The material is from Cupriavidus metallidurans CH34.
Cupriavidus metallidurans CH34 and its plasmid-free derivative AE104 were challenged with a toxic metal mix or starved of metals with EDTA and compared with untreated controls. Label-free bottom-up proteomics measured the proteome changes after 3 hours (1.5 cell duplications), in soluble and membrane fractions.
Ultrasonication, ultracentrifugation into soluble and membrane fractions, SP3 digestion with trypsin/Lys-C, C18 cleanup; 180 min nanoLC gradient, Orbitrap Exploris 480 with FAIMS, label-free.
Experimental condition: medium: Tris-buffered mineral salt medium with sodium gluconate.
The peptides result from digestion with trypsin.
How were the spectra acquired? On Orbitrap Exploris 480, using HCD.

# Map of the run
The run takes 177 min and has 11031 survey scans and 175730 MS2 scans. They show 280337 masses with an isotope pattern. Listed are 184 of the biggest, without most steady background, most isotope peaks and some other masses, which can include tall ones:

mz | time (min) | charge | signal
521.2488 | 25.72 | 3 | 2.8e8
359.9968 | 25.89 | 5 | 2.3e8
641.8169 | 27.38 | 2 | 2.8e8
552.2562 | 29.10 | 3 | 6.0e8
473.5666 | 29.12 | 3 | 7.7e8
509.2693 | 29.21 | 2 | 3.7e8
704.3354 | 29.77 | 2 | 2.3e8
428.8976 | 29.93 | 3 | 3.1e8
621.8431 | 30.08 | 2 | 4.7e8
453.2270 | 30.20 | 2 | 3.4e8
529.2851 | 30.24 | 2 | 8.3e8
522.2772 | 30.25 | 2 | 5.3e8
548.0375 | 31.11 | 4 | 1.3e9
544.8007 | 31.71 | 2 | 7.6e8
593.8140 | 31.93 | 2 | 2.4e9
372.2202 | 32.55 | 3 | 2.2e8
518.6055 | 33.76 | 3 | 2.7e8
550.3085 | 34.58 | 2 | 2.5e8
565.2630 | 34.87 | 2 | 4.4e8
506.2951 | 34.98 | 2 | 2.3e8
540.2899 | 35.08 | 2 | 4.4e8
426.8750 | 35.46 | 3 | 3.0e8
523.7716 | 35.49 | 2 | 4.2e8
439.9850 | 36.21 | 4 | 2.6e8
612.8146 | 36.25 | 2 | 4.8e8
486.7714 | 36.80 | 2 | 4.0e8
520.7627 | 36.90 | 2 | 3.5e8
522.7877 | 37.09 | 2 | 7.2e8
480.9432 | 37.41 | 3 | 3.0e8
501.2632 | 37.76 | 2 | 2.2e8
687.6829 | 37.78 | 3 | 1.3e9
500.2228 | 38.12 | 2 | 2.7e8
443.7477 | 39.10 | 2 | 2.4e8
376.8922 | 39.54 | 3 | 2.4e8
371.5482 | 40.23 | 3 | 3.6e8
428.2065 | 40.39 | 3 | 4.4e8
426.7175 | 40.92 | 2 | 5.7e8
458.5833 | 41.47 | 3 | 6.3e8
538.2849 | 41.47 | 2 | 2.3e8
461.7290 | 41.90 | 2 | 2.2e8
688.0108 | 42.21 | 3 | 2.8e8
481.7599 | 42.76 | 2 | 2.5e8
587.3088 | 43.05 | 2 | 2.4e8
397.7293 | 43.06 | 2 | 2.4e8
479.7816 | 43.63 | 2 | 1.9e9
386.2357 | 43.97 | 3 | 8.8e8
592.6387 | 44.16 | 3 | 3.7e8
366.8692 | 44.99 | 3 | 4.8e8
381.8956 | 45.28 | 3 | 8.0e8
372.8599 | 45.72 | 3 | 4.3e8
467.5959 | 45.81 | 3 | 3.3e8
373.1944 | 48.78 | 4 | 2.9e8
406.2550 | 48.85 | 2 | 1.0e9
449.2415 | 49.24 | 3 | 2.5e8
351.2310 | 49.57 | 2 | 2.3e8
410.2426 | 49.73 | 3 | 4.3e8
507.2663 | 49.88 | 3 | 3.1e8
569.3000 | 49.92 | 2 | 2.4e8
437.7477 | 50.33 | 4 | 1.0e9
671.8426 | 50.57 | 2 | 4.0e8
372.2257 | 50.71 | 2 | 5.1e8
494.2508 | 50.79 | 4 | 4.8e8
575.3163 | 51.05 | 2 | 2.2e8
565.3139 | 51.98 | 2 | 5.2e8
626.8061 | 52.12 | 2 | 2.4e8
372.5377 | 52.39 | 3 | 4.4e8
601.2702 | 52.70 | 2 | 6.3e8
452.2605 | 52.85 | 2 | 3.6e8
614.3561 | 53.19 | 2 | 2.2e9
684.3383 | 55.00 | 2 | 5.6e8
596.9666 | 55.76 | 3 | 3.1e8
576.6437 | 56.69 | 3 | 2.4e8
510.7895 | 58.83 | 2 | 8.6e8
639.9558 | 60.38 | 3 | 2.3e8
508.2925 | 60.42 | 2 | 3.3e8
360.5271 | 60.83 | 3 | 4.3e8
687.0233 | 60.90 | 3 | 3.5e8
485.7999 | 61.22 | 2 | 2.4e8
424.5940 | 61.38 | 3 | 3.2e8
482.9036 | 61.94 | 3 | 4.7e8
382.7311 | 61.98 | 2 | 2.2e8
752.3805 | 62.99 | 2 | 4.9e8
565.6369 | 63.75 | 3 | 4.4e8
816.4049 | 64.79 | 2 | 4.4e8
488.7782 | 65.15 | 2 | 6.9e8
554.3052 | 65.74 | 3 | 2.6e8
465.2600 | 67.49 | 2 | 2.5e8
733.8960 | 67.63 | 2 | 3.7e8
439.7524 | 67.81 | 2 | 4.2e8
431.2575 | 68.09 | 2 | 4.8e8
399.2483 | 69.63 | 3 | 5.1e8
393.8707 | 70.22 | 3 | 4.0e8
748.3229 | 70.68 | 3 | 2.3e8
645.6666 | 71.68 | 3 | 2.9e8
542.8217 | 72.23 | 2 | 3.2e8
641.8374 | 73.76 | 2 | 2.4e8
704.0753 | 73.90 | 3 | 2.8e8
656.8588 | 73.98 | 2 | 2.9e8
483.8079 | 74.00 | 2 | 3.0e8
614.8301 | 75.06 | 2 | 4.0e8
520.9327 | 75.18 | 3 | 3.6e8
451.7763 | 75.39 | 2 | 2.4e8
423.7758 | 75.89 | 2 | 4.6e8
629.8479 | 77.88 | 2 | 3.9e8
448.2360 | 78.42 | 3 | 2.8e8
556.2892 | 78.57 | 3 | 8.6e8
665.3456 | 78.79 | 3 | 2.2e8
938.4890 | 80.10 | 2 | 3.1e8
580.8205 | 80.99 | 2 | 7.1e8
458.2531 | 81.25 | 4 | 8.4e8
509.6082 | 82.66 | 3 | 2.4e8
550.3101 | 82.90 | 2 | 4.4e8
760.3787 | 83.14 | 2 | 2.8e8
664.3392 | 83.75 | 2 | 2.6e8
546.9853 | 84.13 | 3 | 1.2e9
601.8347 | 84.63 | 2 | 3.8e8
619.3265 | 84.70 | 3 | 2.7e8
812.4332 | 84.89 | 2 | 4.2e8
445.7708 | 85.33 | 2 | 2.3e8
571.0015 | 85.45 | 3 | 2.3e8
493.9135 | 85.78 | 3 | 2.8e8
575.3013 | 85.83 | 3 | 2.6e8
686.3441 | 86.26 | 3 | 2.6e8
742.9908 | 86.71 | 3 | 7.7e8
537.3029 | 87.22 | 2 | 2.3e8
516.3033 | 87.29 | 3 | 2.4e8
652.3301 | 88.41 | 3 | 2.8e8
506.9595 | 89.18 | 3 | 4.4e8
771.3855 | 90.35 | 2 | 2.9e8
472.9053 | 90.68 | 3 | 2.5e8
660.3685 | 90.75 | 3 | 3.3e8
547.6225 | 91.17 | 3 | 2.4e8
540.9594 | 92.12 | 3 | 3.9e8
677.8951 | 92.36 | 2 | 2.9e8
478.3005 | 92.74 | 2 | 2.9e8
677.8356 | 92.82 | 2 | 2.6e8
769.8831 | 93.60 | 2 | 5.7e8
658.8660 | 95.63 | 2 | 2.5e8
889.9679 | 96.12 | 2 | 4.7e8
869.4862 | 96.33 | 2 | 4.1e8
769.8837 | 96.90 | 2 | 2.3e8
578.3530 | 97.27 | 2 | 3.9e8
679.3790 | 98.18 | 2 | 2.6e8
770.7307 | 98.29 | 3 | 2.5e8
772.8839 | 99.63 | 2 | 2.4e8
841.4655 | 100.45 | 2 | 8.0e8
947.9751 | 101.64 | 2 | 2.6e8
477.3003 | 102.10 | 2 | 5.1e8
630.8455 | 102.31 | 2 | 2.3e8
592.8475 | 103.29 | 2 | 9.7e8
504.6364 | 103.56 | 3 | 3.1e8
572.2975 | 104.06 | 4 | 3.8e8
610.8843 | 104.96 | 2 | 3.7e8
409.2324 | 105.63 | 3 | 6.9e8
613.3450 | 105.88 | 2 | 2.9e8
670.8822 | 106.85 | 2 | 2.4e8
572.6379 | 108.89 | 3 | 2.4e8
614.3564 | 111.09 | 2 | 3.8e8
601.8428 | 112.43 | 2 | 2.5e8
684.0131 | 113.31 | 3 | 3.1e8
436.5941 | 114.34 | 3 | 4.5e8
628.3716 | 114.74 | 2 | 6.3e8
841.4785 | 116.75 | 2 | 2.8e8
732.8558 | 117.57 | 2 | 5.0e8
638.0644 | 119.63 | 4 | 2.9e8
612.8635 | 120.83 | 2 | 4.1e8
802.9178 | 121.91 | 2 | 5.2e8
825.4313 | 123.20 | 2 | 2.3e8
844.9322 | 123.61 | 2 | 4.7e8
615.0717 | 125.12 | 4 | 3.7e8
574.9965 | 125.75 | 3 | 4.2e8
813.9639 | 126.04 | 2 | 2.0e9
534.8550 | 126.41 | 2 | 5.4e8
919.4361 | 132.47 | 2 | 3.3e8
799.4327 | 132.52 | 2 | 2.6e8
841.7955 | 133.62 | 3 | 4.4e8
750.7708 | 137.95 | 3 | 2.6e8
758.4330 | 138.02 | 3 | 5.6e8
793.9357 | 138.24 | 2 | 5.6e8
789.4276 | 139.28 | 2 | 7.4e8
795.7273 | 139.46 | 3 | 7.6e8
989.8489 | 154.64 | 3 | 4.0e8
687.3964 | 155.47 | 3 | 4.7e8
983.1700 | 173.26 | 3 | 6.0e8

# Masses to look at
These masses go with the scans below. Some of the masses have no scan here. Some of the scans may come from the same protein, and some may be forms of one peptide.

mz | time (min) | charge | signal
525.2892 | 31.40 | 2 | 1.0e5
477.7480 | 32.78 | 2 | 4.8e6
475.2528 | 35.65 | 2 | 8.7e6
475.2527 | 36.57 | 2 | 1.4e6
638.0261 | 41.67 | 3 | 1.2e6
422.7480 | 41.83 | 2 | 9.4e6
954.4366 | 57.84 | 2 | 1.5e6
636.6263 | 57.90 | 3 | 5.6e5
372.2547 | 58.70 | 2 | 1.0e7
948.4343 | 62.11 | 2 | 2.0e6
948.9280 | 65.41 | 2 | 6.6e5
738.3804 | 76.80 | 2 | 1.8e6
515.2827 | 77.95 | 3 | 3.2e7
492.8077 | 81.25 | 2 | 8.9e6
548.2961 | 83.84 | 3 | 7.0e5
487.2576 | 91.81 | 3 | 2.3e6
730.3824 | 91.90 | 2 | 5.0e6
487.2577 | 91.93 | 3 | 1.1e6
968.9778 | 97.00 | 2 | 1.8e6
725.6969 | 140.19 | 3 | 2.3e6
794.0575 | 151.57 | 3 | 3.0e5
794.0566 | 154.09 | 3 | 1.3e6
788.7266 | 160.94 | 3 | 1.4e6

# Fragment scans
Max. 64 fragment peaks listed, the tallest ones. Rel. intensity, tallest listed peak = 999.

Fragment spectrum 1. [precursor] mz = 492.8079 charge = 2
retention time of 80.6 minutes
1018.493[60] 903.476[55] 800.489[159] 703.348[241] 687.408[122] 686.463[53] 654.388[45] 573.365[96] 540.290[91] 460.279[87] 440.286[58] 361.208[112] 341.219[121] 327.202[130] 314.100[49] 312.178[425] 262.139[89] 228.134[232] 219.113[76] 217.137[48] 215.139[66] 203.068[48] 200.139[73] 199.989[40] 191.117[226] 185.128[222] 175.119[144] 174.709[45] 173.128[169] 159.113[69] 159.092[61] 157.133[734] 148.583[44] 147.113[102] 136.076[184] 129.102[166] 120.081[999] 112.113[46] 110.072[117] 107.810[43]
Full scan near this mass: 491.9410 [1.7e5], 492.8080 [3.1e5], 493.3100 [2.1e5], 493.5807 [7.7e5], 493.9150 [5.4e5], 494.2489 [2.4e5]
Top candidate: AILNIVVDK, probability 0.99
Protein: RNA polymerase sigma factor RpoD (rpoD1, Q1LK43)
Annotation: y1-H2O (129.10); y1 (147.11); a2 (157.13); b2 (185.13); y2 (262.14); int NIV (327.20); int ILN (341.22); y3 (361.21); int LNIV (440.29); y4 (460.28); y5 (573.37); y6 (687.41); y7 (800.49)

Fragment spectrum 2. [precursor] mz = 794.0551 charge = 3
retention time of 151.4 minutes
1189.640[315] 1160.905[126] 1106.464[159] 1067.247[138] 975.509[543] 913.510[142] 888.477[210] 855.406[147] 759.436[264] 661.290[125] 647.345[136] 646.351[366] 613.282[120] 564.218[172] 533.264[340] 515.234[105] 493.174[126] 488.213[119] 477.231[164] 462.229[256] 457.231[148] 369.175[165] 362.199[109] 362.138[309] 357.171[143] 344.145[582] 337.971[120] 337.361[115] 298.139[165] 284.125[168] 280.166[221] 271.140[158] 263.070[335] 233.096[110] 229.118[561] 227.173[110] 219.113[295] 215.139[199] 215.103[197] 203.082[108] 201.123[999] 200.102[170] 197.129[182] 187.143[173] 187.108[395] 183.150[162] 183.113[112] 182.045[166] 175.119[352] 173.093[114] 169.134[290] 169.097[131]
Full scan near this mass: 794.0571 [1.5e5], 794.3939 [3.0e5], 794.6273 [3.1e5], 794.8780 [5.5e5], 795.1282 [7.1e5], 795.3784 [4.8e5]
Top candidate: DM(ox)VMAISAC(cam)PVTISEILASAER, probability 0.98
Protein: RNA polymerase sigma factor RpoD (rpoD1, Q1LK43)
Annotation: y1 (175.12); b2 (263.07); b3-CH4SO (298.14); b3 (362.14); y4 (462.23); b4 (493.17); y5 (533.26); b5 (564.22); y6 (646.35); y7 (759.44); y8 (888.48); y9 (975.51); y11 (1189.64)

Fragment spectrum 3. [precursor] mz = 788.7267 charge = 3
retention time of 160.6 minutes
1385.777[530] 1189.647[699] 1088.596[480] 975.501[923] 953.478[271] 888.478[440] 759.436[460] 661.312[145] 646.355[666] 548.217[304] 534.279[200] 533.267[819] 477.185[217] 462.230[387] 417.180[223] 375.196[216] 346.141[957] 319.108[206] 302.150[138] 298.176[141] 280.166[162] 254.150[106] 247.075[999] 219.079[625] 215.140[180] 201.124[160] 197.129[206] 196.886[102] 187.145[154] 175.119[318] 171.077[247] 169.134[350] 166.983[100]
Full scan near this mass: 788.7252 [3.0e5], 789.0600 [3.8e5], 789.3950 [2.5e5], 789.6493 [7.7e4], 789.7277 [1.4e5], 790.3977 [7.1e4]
Relative to scan 2, the neutral mass is about 15.99 Da lighter. Shared peaks include that scan's y1, y4, y5, y6, y7, y8, y9 and y11. Moved by the same mass: scan 2's b4 to 477.19.
Top candidate: DMVMAISAC(cam)PVTISEILASAER, probability 0.99
Protein: RNA polymerase sigma factor RpoD (rpoD1, Q1LK43)
Annotation: int PV-CO (169.13); y1 (175.12); int TI-CO (187.15); int PV (197.13); int IS (201.12); int TI (215.14); a2 (219.08); b2 (247.08); int PVT-H2O (280.17); int PVT (298.18); int SAC(cam) (319.11); b3 (346.14); y3 (375.20); y4 (462.23); b4 (477.19); y5 (533.27); b5 (548.22); y6 (646.36); b6 (661.31); y7 (759.44); y8 (888.48); y9 (975.50); y10 (1088.60); y11 (1189.65); y13 (1385.78)

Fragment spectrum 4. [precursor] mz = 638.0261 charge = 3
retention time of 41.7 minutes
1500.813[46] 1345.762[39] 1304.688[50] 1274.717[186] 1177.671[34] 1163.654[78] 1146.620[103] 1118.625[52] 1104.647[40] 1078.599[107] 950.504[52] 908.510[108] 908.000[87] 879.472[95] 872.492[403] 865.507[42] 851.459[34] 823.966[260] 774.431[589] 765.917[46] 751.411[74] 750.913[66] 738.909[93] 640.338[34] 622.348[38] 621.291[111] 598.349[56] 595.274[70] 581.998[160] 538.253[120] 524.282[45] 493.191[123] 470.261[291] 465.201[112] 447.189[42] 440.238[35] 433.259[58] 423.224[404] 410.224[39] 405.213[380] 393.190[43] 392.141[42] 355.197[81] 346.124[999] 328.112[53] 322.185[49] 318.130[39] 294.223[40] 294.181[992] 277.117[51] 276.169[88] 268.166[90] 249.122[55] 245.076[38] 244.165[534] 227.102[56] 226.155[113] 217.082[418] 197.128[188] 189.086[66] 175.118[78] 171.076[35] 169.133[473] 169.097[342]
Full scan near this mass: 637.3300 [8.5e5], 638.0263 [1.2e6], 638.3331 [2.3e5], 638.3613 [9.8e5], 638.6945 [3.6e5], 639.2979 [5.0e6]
Top candidate: PAPVASERPAAPAVKPEPK, probability 0.98
Protein: RNA polymerase sigma factor RpoD (rpoD1, Q1LK43)
Annotation: b2 (169.10); y2-H2O (226.16); y2 (244.17); int APV (268.17); y3-H2O (355.20); y8^2+ (433.26); y4 (470.26); b11^2+ (524.28); y17^3+ (582.00); y5 (598.35); int PVASER (640.34); y14^2+ (738.91); y15-NH3^2+ (765.92); y15^2+ (774.43); y16^2+ (823.97); y8 (865.51); y17^2+ (872.49); y18^2+ (908.00); y18^2+ 13C (908.51); y11 (1104.65)

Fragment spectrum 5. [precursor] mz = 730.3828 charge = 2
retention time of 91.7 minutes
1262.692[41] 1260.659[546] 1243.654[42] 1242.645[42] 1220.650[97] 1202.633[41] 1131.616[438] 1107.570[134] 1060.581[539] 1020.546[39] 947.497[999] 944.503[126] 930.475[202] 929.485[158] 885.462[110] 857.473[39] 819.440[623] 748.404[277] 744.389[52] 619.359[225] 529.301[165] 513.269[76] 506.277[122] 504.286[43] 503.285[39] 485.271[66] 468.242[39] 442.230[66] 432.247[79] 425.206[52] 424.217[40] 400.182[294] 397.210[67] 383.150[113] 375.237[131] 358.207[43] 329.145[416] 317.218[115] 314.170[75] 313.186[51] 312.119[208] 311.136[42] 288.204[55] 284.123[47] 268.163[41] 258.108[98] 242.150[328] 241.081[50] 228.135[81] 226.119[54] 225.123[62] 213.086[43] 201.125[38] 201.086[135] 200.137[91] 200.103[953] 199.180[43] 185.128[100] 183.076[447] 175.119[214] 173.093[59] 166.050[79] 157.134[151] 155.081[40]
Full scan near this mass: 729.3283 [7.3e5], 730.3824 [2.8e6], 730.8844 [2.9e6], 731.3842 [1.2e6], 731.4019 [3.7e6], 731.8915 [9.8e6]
Top candidate: AQEAIQAELMSIR, probability 0.99
Protein: RNA polymerase sigma factor RpoD (rpoD1, Q1LK43)
Annotation: int AI-CO (157.13); int EA-CO (173.09); y1 (175.12); b2-NH3 (183.08); int AI (185.13); b2 (200.10); int EA (201.09); int SI (201.13); int IQ (242.15); int QE (258.11); y2 (288.20); b3-H2O (311.14); b3-NH3 (312.12); int AIQ (313.19); int EAI (314.17); b3 (329.15); y3-NH3 (358.21); y3 (375.24); b4 (400.18); int QEAI (442.23); a5 (485.27); y4 (506.28); b5 (513.27); y5 (619.36); y6 (748.40); y7 (819.44); y8-H2O (929.49); y8-NH3 (930.48); y8 (947.50); y9 (1060.58); y10 (1131.62); y11-H2O (1242.65); y11-H2O 13C (1243.65); y11 (1260.66)

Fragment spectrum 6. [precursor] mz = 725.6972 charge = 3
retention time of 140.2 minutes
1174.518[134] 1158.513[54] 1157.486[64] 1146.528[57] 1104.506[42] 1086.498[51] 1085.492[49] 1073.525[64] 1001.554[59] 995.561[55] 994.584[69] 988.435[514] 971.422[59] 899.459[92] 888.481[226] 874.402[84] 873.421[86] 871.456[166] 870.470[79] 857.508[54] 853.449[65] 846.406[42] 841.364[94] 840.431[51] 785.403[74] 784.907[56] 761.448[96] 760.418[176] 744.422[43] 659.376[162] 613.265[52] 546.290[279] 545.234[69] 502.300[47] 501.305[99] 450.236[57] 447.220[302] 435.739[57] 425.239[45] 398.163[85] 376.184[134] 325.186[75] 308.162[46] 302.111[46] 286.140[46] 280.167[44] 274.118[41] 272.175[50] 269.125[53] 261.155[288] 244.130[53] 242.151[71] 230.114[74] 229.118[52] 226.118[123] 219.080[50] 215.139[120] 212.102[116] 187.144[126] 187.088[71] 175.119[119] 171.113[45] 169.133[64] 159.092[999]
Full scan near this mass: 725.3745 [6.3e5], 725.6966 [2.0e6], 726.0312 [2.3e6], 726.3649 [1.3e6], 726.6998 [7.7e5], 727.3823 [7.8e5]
Top candidate: FPGNETNLDWIQTIVADNK, probability 0.99
Protein: RNA polymerase sigma factor RpoD (rpoD1, Q1LK43)
Annotation: imm. W (159.09); int VA (171.11); int TI-CO (187.14); int QT-H2O (212.10); int TI (215.14); int LD (229.12); int QT (230.11); int IQ (242.15); y2-NH3 (244.13); y2 (261.16); int PGN (269.13); int DW-CO (274.12); int VAD (286.14); int DW (302.11); y3 (376.18); y8-H2O^2+ (435.74); y4 (447.22); b5 (545.23); y5 (546.29); y6 (659.38); y7 (760.42); y8-H2O (870.47); y8-NH3 (871.46); b8 (873.42); y8 (888.48); b9-NH3 (971.42); b9 (988.44); y9 (1001.55); a10 (1146.53); b10-NH3 (1157.49); b10 (1174.52)

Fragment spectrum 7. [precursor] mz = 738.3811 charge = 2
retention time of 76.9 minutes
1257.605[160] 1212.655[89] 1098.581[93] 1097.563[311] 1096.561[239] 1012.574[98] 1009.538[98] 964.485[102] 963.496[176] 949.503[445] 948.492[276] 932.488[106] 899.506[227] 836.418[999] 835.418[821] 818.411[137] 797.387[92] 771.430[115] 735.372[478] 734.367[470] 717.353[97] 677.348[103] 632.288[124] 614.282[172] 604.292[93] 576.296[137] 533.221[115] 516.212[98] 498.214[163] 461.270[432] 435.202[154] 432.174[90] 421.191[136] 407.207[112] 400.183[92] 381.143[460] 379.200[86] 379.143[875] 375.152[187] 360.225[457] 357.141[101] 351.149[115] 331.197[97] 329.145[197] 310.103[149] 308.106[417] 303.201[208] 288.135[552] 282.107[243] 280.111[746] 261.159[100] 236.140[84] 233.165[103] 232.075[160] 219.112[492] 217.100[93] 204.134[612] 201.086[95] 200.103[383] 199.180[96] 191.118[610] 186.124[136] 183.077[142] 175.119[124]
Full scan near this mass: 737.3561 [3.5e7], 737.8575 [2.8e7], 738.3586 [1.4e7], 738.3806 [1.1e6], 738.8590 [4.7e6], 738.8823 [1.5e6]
Compared with scan 5, the neutral mass is about 16.00 Da heavier. Shared peaks include scan 5's b2, b3, b4 and y1. Shifted by that mass: that scan's y8 to 963.50.
Top candidate: AQEAIQAELM(ox)SIR, probability 0.90
Protein: RNA polymerase sigma factor RpoD (rpoD1, Q1LK43)
Annotation: y1 (175.12); b2-NH3 (183.08); b2 (200.10); b3 (329.15); b4 (400.18); y7-CH4SO (771.43); y7-NH3 (818.41); y8 (963.50); y9-CH4SO (1012.57); y11-CH4SO (1212.66)

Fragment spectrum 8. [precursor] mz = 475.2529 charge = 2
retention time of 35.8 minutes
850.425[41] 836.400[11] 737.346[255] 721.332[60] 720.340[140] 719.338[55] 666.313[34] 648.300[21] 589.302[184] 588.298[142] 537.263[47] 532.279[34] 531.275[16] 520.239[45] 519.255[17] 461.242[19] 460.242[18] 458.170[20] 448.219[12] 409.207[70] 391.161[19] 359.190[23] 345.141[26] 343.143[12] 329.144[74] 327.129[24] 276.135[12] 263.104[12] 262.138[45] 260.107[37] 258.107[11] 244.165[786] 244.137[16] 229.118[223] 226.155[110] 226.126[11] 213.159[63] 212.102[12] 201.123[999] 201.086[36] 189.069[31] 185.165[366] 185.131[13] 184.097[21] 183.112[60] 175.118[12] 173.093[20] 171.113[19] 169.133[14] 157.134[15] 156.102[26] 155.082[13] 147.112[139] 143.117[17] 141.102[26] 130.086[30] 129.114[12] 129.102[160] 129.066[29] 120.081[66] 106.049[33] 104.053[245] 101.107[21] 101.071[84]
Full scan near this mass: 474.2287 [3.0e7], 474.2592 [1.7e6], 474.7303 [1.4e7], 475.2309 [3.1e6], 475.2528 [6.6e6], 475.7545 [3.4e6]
Top candidate: VIAEQFDK, probability 0.99
Protein: RNA polymerase sigma factor RpoD (rpoD1, Q1LK43)
Annotation: imm. Q (101.07); imm. K (101.11); imm. F (120.08); y1-H2O (129.10); y1-NH3 (130.09); y1 (147.11); a2 (185.17); b2 (213.16); y2 (262.14); int AEQ (329.14); int QFD (391.16); y3 (409.21); y4-H2O (519.26); y4-NH3 (520.24); y4 (537.26); y5-H2O (648.30); y5 (666.31); y6-H2O (719.34); y6 (737.35); y7 (850.43)
Likely co-fragmented peptide: DLMGATDPK [z=2] - b2 (229.12); y2 (244.17); y3 (359.19); y4 (460.24); y5 (531.28); y6 (588.30)

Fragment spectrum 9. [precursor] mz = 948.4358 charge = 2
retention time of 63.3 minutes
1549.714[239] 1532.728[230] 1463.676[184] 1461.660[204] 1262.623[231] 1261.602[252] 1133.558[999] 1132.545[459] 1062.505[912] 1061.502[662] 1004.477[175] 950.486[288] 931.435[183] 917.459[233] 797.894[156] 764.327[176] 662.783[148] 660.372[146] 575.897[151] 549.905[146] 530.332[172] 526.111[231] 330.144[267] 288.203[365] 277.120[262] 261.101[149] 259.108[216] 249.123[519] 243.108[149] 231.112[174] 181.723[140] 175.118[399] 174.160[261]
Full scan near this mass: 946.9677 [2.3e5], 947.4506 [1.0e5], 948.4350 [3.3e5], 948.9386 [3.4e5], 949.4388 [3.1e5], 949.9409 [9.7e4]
Top candidate: EFASSNQAGSEEELEIR, probability 0.99
Protein: RNA polymerase sigma factor RpoD (rpoD1, Q1LK43)
Annotation: y1 (175.12); int NQ (243.11); a2 (249.12); b2-H2O (259.11); b2 (277.12); y2 (288.20); b3-H2O (330.14); y4 (530.33); b7 (764.33); y7 (917.46); y8 (1004.48); y9 (1061.50); y10 (1132.55); y13 (1461.66)

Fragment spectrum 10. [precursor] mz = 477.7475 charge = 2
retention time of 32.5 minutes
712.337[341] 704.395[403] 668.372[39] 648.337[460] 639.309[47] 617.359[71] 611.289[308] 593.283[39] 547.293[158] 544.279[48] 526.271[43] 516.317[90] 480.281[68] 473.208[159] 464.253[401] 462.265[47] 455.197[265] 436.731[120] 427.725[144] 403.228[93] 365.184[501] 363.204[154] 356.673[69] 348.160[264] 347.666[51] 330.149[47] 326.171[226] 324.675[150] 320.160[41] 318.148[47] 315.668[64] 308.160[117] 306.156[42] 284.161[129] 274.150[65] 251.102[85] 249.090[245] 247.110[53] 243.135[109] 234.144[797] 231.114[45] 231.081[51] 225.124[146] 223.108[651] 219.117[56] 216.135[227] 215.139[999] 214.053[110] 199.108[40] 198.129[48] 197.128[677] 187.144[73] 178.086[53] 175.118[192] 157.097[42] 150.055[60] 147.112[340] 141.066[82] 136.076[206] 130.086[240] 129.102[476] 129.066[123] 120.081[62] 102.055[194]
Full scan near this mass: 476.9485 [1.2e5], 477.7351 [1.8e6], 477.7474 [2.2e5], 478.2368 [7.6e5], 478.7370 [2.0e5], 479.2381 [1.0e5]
Top candidate: SYSTIVER, probability 0.85
Protein: RNA polymerase sigma factor RpoD (rpoD1, Q1LK43)
Annotation: imm. E (102.06); imm. Y (136.08); y1 (175.12); a2 (223.11); b2 (251.10); y3 (403.23); y4 (516.32); y5 (617.36); y6 (704.40)

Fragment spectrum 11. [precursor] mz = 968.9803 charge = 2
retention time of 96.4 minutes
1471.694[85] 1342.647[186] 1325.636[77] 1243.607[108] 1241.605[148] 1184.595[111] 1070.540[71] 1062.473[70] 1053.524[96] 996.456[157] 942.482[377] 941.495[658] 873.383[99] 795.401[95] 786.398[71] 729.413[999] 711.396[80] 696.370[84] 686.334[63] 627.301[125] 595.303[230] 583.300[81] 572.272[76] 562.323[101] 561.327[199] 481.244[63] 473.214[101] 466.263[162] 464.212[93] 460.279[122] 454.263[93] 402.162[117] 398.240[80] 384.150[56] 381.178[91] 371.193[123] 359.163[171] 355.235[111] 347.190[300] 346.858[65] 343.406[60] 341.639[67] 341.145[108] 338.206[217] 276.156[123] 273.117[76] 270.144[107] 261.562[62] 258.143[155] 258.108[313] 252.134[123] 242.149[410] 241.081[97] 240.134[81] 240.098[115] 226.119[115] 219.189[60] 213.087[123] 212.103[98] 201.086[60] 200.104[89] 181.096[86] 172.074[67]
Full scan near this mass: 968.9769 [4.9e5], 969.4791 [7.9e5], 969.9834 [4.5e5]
Top candidate: (pyro)-QILQETGNEPDPATLAEK, probability 0.99
Protein: RNA polymerase sigma factor RpoD (rpoD1, Q1LK43)
Annotation: int AE (201.09); int PD (213.09); int QE-H2O (240.10); int LQ (242.15); int PAT-H2O (252.13); int QE (258.11); y2-H2O (258.14); int PAT (270.14); y2 (276.16); b3 (338.21); int NEP (341.15); y3 (347.19); int ILQ (355.24); int LQE (371.19); int PDPA (381.18); int ETGN (402.16); int PATLA (454.26); y4 (460.28); b4 (466.26); y5 (561.33); b5 (595.30); b6 (696.37); y7-H2O (711.40); y7 (729.41); y9 (941.50); b9 (996.46); y10-NH3 (1053.52); y10 (1070.54); y11 (1184.60); y12 (1241.61); y13-NH3 (1325.64); y13 (1342.65); y14 (1471.69)

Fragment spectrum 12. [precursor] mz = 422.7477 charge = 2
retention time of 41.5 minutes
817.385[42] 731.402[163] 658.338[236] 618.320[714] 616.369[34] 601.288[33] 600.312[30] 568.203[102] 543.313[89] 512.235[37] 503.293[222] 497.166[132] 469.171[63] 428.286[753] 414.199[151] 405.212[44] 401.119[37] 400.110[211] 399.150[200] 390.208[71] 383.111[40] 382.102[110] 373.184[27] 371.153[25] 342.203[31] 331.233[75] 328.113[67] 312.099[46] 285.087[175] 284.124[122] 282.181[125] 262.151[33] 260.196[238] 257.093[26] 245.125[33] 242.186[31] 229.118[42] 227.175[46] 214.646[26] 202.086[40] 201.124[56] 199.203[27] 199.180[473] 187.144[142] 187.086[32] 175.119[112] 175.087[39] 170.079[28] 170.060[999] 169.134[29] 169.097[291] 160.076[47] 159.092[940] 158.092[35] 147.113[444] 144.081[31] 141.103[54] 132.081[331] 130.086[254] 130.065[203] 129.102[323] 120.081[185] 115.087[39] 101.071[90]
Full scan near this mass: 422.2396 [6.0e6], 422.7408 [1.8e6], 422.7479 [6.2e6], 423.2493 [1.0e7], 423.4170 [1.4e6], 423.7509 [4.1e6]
Top candidate: LIDLQSR, probability 0.99
Protein: RNA polymerase sigma factor RpoD (rpoD1, Q1LK43)
Annotation: imm. Q (101.07); y1-NH3 (158.09); y1 (175.12); a2 (199.18); b2 (227.18); y2-NH3 (245.13); y2 (262.15); b3 (342.20); y3-NH3 (373.18); y3 (390.21); y4 (503.29); y5-H2O (600.31); y5-NH3 (601.29); y5 (618.32); y6 (731.40)
Likely co-fragmented peptide: WDDPAIK [z=2] - y1 (147.11); y2 (260.20); y3 (331.23); y4 (428.29); y5 (543.31); y6 (658.34)

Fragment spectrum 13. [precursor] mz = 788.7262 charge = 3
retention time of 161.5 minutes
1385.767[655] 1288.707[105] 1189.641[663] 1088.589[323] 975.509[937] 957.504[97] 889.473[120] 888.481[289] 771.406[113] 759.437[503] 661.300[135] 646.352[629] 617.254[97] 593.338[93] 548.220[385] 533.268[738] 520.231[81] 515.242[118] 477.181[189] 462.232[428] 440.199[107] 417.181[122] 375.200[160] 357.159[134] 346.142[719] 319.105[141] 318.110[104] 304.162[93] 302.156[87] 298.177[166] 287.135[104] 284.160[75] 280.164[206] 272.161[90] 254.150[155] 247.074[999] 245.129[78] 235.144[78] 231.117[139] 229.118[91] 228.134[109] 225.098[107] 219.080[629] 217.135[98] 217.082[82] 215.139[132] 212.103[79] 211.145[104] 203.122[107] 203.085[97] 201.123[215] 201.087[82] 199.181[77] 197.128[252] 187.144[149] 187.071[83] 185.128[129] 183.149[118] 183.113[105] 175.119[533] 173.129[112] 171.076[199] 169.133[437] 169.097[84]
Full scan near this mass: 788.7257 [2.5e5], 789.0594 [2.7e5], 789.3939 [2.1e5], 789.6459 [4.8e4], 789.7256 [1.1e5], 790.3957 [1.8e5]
Same precursor as scan 3. The peaks in common include that scan's y5, y6, y7, y8, y9, y10, y11 and y13.
Top candidate: DMVMAISAC(cam)PVTISEILASAER, probability 0.99
Protein: RNA polymerase sigma factor RpoD (rpoD1, Q1LK43)
Annotation: int PV-CO (169.13); int IS-CO (173.13); y1 (175.12); int IS-H2O (183.11); int AI (185.13); int TI-CO (187.14); int PV (197.13); int AE (201.09); int IS (201.12); int MA (203.09); int MV-CO (203.12); int TI (215.14); int SE (217.08); a2 (219.08); int MV (231.12); b2 (247.07); int AIS-H2O (254.15); int AIS (272.16); int PVT-H2O (280.16); y2-NH3 (287.14); int PVT (298.18); y2 (304.16); int SAC(cam) (319.11); b3 (346.14); int C(cam)PV (357.16); y3 (375.20); y4 (462.23); b4 (477.18); y5 (533.27); b5 (548.22); y6 (646.35); b6 (661.30); y7 (759.44); y8 (888.48); y9-H2O (957.50); y9 (975.51); y10 (1088.59); y11 (1189.64); y12 (1288.71); y13 (1385.77)

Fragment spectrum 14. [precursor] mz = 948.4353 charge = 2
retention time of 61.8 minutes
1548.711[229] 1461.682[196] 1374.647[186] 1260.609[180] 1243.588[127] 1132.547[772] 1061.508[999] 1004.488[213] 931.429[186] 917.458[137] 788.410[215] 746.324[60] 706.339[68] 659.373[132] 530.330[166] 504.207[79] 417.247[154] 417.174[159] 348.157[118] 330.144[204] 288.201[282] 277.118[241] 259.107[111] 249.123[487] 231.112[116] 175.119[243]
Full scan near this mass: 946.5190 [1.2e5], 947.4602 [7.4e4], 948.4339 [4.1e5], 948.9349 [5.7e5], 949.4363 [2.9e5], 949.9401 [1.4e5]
Same precursor as scan 9, but 2 min earlier. The peaks in common include scan 9's y1, y2, y4, y7, y8, y9, y10 and y13.
Top candidate: EFASSNQAGSEEELEIR, probability 0.99
Protein: RNA polymerase sigma factor RpoD (rpoD1, Q1LK43)
Annotation: y1 (175.12); a2 (249.12); b2-H2O (259.11); b2 (277.12); y2 (288.20); b3-H2O (330.14); b3 (348.16); b4-H2O (417.17); y3 (417.25); b5-H2O (504.21); y4 (530.33); y5 (659.37); y6 (788.41); y7 (917.46); y8 (1004.49); y9 (1061.51); y10 (1132.55); y11-NH3 (1243.59); y11 (1260.61); y12 (1374.65); y13 (1461.68); y14 (1548.71)

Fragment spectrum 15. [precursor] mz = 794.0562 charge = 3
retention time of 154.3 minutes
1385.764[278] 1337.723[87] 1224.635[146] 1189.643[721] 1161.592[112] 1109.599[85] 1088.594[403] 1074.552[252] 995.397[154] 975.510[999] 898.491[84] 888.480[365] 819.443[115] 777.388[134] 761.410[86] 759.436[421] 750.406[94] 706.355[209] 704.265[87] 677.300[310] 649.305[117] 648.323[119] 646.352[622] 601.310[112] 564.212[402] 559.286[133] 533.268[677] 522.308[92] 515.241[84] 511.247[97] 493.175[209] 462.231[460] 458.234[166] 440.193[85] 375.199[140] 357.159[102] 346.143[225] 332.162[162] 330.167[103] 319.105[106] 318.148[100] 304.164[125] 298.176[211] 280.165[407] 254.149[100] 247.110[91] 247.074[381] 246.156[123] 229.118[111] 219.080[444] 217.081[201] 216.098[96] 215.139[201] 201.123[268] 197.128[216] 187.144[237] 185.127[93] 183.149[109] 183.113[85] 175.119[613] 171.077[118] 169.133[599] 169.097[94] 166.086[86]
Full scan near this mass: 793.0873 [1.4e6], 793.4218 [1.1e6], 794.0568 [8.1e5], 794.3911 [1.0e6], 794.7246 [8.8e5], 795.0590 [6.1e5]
The same precursor as scan 2, but 3 min later. A modification may sit on another residue here, which would move the fragments between the two sites. Recurring here: that scan's y1, y4, y5, y6, y7, y8, y9 and y11.
Top candidate: DMVM(ox)AISAC(cam)PVTISEILASAER, probability 0.99
Protein: RNA polymerase sigma factor RpoD (rpoD1, Q1LK43)
Annotation: int PV-CO (169.13); y1 (175.12); int IS-H2O (183.11); int AI (185.13); int TI-CO (187.14); int PV (197.13); int IS (201.12); int TI (215.14); int SE (217.08); a2 (219.08); b2 (247.07); int VM(ox) (247.11); int PVT-H2O (280.17); int PVT (298.18); y2 (304.16); a3 (318.15); int SAC(cam) (319.11); int ISE (330.17); int M(ox)AI (332.16); b3 (346.14); int C(cam)PV (357.16); y3 (375.20); y4 (462.23); b4 (493.18); y5 (533.27); b5 (564.21); y6 (646.35); a6 (649.31); b6 (677.30); y7 (759.44); y8 (888.48); y9 (975.51); b9 (995.40); y10 (1088.59); y11 (1189.64); y13 (1385.76)

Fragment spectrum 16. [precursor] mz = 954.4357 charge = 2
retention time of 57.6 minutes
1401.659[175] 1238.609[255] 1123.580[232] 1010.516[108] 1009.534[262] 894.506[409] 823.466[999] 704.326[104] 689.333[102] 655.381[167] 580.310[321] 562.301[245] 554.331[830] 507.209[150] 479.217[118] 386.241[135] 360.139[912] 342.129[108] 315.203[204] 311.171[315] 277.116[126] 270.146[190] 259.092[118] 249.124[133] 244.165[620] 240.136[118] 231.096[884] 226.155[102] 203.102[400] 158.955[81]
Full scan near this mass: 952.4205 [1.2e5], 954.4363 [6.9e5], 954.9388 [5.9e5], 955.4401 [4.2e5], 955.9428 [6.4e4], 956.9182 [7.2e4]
Top candidate: TEEFYDNDAPATPAAAPK, probability 0.99
Protein: RNA polymerase sigma factor RpoD (rpoD1, Q1LK43)
Annotation: a2 (203.10); y2-H2O (226.16); b2 (231.10); int APA (240.14); y2 (244.17); int EE (259.09); int PAT (270.15); int PAAA (311.17); y3 (315.20); b3-H2O (342.13); b3 (360.14); y4 (386.24); a4 (479.22); b4 (507.21); y6 (554.33); y12^2+ (562.30); y7 (655.38); y9 (823.47); y10 (894.51); y11 (1009.53); y12 (1123.58); y13 (1238.61); y14 (1401.66)

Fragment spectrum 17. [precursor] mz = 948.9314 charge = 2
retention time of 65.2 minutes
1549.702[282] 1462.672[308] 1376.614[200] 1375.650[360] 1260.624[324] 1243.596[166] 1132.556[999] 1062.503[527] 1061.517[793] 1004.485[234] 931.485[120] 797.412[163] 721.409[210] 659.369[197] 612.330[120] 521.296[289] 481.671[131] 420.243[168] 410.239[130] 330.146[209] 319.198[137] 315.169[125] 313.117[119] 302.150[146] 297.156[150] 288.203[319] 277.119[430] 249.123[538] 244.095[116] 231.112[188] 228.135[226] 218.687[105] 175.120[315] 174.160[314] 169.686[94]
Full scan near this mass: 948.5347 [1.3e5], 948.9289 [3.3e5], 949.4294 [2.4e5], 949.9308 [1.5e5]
Compared with scan 9, this peptide measures about 0.99 Da heavier. Shared peaks include that scan's b2, y1, y2, y8, y9 and y10. Shifted by that mass: scan 9's y13 to 1462.67.
Top candidate: EFASSN(deam)QAGSEEELEIR, probability 0.90
Protein: RNA polymerase sigma factor RpoD (rpoD1, Q1LK43)
Annotation: y1 (175.12); int N(deam)Q (244.10); a2 (249.12); b2 (277.12); y2 (288.20); b3-H2O (330.15); y5 (659.37); y8 (1004.49); y9 (1061.52); y10 (1132.56); y11-NH3 (1243.60); y11 (1260.62); y12 (1375.65); y13 (1462.67); y14 (1549.70)

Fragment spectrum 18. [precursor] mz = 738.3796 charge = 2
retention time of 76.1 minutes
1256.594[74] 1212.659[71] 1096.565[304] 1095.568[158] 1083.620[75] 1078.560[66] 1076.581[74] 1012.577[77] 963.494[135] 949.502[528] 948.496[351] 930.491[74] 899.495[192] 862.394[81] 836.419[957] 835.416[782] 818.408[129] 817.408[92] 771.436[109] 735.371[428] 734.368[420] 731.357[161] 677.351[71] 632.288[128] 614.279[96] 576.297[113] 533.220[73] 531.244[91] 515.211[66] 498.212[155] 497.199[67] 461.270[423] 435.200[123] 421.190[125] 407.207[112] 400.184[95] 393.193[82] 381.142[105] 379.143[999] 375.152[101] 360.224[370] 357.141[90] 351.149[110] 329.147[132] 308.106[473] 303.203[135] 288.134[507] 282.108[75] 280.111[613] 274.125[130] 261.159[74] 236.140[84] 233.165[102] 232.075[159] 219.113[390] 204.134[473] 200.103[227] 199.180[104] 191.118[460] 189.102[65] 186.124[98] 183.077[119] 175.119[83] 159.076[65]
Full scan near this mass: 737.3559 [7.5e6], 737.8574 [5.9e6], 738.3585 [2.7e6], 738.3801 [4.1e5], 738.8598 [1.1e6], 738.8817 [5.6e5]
Same precursor as scan 7. Shared peaks include that scan's b2, b3, b4, y1 and y8.
Top candidate: AQEAIQAELM(ox)SIR, probability 0.90
Protein: RNA polymerase sigma factor RpoD (rpoD1, Q1LK43)
Annotation: y1 (175.12); b2-NH3 (183.08); b2 (200.10); b3 (329.15); b4 (400.18); y7-CH4SO (771.44); y7-NH3 (818.41); y8-CH4SO (899.50); y8 (963.49); y9-CH4SO (1012.58); y9 (1076.58); y10-CH4SO (1083.62); y11-CH4SO (1212.66)
Likely co-fragmented peptide: FAC(cam)FITGTDTGVGK [z=2] - y2 (204.13); b2 (219.11); y3 (303.20); y4 (360.22); b3 (379.14); y5 (461.27); y6 (576.30); y7 (677.35); y8 (734.37); y9 (835.42); y10 (948.50); y11 (1095.57)

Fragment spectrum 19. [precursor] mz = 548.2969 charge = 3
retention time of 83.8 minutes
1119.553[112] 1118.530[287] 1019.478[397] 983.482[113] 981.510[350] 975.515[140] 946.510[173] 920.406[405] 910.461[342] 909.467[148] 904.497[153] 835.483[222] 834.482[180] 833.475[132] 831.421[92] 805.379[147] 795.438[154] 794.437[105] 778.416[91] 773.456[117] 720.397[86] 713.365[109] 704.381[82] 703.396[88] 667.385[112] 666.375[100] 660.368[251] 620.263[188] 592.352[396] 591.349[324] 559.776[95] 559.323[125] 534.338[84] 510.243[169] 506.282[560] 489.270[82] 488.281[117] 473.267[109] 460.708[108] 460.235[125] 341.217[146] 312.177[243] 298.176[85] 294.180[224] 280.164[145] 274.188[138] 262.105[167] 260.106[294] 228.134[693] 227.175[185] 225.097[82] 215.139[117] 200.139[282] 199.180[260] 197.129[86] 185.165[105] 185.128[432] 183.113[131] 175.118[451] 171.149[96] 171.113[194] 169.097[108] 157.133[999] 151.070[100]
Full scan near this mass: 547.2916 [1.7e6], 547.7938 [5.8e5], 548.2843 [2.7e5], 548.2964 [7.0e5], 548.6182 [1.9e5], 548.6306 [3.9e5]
Relative to scan 1, this peptide measures about 658.27 Da heavier. The peaks in common include scan 1's b2. Shifted by that mass: that scan's y1 to 805.38 (y6 here), y2 to 920.41 (y7 here), y3 to 1019.48 (y8 here), y4 to 1118.53 (y9 here).
Top candidate: AILNIVVDK(cam)C(cam)GMPR, probability 0.75
Protein: RNA polymerase sigma factor RpoD (rpoD1, Q1LK43), if the peptide is right
Annotation: a2 (157.13); y1 (175.12); b2 (185.13); int ILN (341.22); y4 (460.24); y7^2+ (460.71); y8^2+ (510.24); y9^2+ (559.78); y5 (620.26); y6 (805.38); y7 (920.41); y8 (1019.48); y9 (1118.53)

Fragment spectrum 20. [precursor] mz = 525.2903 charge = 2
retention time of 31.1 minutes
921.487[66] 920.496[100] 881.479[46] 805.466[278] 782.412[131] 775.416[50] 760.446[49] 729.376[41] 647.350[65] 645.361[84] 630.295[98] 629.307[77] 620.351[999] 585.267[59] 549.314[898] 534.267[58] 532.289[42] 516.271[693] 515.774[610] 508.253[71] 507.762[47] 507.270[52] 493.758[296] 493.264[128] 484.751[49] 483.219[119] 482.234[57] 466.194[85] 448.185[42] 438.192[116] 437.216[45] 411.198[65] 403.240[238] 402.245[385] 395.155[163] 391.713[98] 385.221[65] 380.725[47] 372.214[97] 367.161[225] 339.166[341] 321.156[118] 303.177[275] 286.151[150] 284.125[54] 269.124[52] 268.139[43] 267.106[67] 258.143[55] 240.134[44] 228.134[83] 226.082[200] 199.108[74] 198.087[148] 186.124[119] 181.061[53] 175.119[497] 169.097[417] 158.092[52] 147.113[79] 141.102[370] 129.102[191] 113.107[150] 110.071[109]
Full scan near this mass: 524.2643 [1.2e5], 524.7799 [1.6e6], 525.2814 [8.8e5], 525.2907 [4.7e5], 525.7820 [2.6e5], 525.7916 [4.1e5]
Top candidate: PAVHELQQK, probability 0.90
Protein: RNA polymerase sigma factor RpoD (rpoD1, Q1LK43)
Annotation: imm. H (110.07); y1-H2O (129.10); a2 (141.10); y1 (147.11); b2 (169.10); y2-NH3 (258.14); y3-H2O (385.22); y6^2+ (391.71); b5 (534.27); y5 (645.36); b6 (647.35); b7 (775.42); y6 (782.41); y7 (881.48)

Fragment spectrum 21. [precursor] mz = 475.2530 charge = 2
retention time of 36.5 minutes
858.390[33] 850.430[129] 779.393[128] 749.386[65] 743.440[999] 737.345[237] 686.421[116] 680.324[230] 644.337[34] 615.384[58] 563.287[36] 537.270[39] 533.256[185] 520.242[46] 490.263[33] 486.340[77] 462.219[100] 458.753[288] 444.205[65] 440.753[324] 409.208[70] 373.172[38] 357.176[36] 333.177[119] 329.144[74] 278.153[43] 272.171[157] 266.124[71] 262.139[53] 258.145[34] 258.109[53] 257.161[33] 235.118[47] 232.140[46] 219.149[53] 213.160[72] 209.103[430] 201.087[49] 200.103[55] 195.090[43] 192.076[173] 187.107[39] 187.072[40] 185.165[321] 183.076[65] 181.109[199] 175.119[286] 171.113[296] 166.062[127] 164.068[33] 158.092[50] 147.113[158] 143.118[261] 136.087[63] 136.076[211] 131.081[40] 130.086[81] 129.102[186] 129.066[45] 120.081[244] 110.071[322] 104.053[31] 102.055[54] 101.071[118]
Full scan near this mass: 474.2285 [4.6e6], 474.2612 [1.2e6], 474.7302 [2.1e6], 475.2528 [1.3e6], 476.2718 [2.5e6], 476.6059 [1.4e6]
The same precursor as scan 8. Recurring here: that scan's b2, y1, y2, y3, y4, y6 and y7.
Top candidate: VIAEQFDK, probability 0.99
Protein: RNA polymerase sigma factor RpoD (rpoD1, Q1LK43)
Annotation: imm. Q (101.07); imm. E (102.06); imm. F (120.08); y1-H2O (129.10); y1-NH3 (130.09); y1 (147.11); a2 (185.17); b2 (213.16); y2 (262.14); y3 (409.21); y4-NH3 (520.24); y4 (537.27); y6 (737.35); y7 (850.43)

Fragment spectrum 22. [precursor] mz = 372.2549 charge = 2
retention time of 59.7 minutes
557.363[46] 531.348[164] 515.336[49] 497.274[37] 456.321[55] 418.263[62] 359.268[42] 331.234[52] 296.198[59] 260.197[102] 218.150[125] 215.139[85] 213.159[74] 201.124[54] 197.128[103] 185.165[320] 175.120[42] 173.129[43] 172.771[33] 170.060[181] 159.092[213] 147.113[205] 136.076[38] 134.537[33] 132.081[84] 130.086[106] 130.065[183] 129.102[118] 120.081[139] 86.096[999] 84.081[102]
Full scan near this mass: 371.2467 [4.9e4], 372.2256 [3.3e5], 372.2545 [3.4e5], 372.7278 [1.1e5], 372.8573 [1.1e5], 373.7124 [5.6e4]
Top candidate: LVISIAK, probability 0.50 or LVLSLAK, probability 0.35
Protein: RNA polymerase sigma factor RpoD (rpoD1, Q1LK43)
Annotation, assuming the first: imm. K-NH3 (84.08); imm. L/I (86.10); y1-H2O (129.10); y1-NH3 (130.09); y1 (147.11); a2 (185.17); y2-NH3 (201.12); b2 (213.16); y2 (218.15); y3 (331.23); y4 (418.26); y5 (531.35)

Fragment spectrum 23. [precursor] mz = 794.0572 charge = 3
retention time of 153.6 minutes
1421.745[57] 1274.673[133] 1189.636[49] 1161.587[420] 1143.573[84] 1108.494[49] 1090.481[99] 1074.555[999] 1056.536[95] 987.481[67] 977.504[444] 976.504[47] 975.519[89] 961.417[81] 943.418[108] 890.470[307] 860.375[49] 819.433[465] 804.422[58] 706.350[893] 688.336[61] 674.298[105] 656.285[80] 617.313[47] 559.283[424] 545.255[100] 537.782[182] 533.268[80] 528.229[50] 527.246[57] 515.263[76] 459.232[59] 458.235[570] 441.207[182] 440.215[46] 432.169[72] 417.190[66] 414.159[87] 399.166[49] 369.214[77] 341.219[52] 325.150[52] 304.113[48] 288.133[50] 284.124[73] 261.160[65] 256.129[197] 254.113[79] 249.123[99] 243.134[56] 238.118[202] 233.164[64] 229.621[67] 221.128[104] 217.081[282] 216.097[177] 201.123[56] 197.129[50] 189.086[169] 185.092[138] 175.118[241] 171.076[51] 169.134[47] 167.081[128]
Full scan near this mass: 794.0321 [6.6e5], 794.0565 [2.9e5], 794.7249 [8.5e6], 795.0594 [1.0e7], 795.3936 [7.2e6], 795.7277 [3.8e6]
Top candidate: DMVM(ox)AISAC(cam)PVTISEILASAER, probability 0.35 or DM(ox)VMAISAC(cam)PVTISEILASAER, probability 0.20 or MGHTPVRC(cam)KDMPGFIVNHAGR, probability 0.10
Protein: RNA polymerase sigma factor RpoD (rpoD1, Q1LK43), if the peptide is right
Annotation, assuming the first: y1 (175.12); y5-H2O (515.26); y5 (533.27); y9 (975.52); y11 (1189.64)
Likely co-fragmented peptide: SESQLEWTFLSPSALFTPGER [z=3] - b2 (217.08); b3 (304.11); y4 (458.24); b5 (545.26); y5 (559.28); b6 (674.30); y6 (706.35); y7 (819.43); b7 (860.38); y8 (890.47); y9 (977.50); y10 (1074.56); b9 (1108.49); y11 (1161.59); y12 (1274.67); y13 (1421.75)

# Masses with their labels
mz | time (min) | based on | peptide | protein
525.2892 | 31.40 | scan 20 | PAVHELQQK | rpoD1
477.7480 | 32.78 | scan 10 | SYSTIVER | rpoD1
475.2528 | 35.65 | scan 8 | VIAEQFDK | rpoD1
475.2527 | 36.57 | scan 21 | VIAEQFDK | rpoD1
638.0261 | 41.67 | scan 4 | PAPVASERPAAPAVKPEPK | rpoD1
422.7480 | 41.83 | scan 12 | LIDLQSR | rpoD1
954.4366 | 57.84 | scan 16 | TEEFYDNDAPATPAAAPK | rpoD1
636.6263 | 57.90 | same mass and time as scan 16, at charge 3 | TEEFYDNDAPATPAAAPK | rpoD1
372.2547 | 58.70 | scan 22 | LVISIAK (I or L uncertain) | rpoD1
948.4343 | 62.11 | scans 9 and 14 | EFASSNQAGSEEELEIR | rpoD1
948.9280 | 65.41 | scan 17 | EFASSN(deam)QAGSEEELEIR | rpoD1
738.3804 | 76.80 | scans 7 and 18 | AQEAIQAELM(ox)SIR | rpoD1
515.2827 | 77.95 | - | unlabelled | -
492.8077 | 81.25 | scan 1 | AILNIVVDK | rpoD1
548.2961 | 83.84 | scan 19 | AILNIVVDK(cam)C(cam)GMPR (uncertain) | rpoD1, if the peptide is right
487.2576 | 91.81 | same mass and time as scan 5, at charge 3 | AQEAIQAELMSIR | rpoD1
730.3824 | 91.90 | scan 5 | AQEAIQAELMSIR | rpoD1
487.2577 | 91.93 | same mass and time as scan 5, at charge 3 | AQEAIQAELMSIR | rpoD1
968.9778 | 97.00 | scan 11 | (pyro)-QILQETGNEPDPATLAEK | rpoD1
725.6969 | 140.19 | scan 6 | FPGNETNLDWIQTIVADNK | rpoD1
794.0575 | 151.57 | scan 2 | DM(ox)VMAISAC(cam)PVTISEILASAER | rpoD1
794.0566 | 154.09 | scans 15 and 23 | DMVM(ox)AISAC(cam)PVTISEILASAER | rpoD1
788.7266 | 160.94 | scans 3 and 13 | DMVMAISAC(cam)PVTISEILASAER | rpoD1

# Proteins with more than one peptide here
- Scans 1, 2, 3, 4, 5, 6, 7, 8, 9, 10, 11, 12, 13, 14, 15, 16, 17, 18, 20, 21 and 22: 13 peptides of RNA polymerase sigma factor RpoD (rpoD1, Q1LK43). These scans cover residues 145-163, 184-201, 220-236, 364-385, 464-471, 489-501, 527-535, 547-573, 576-591, 627-633 and 710-727 of its 855 residues. Scans 19 and 23 may belong here too.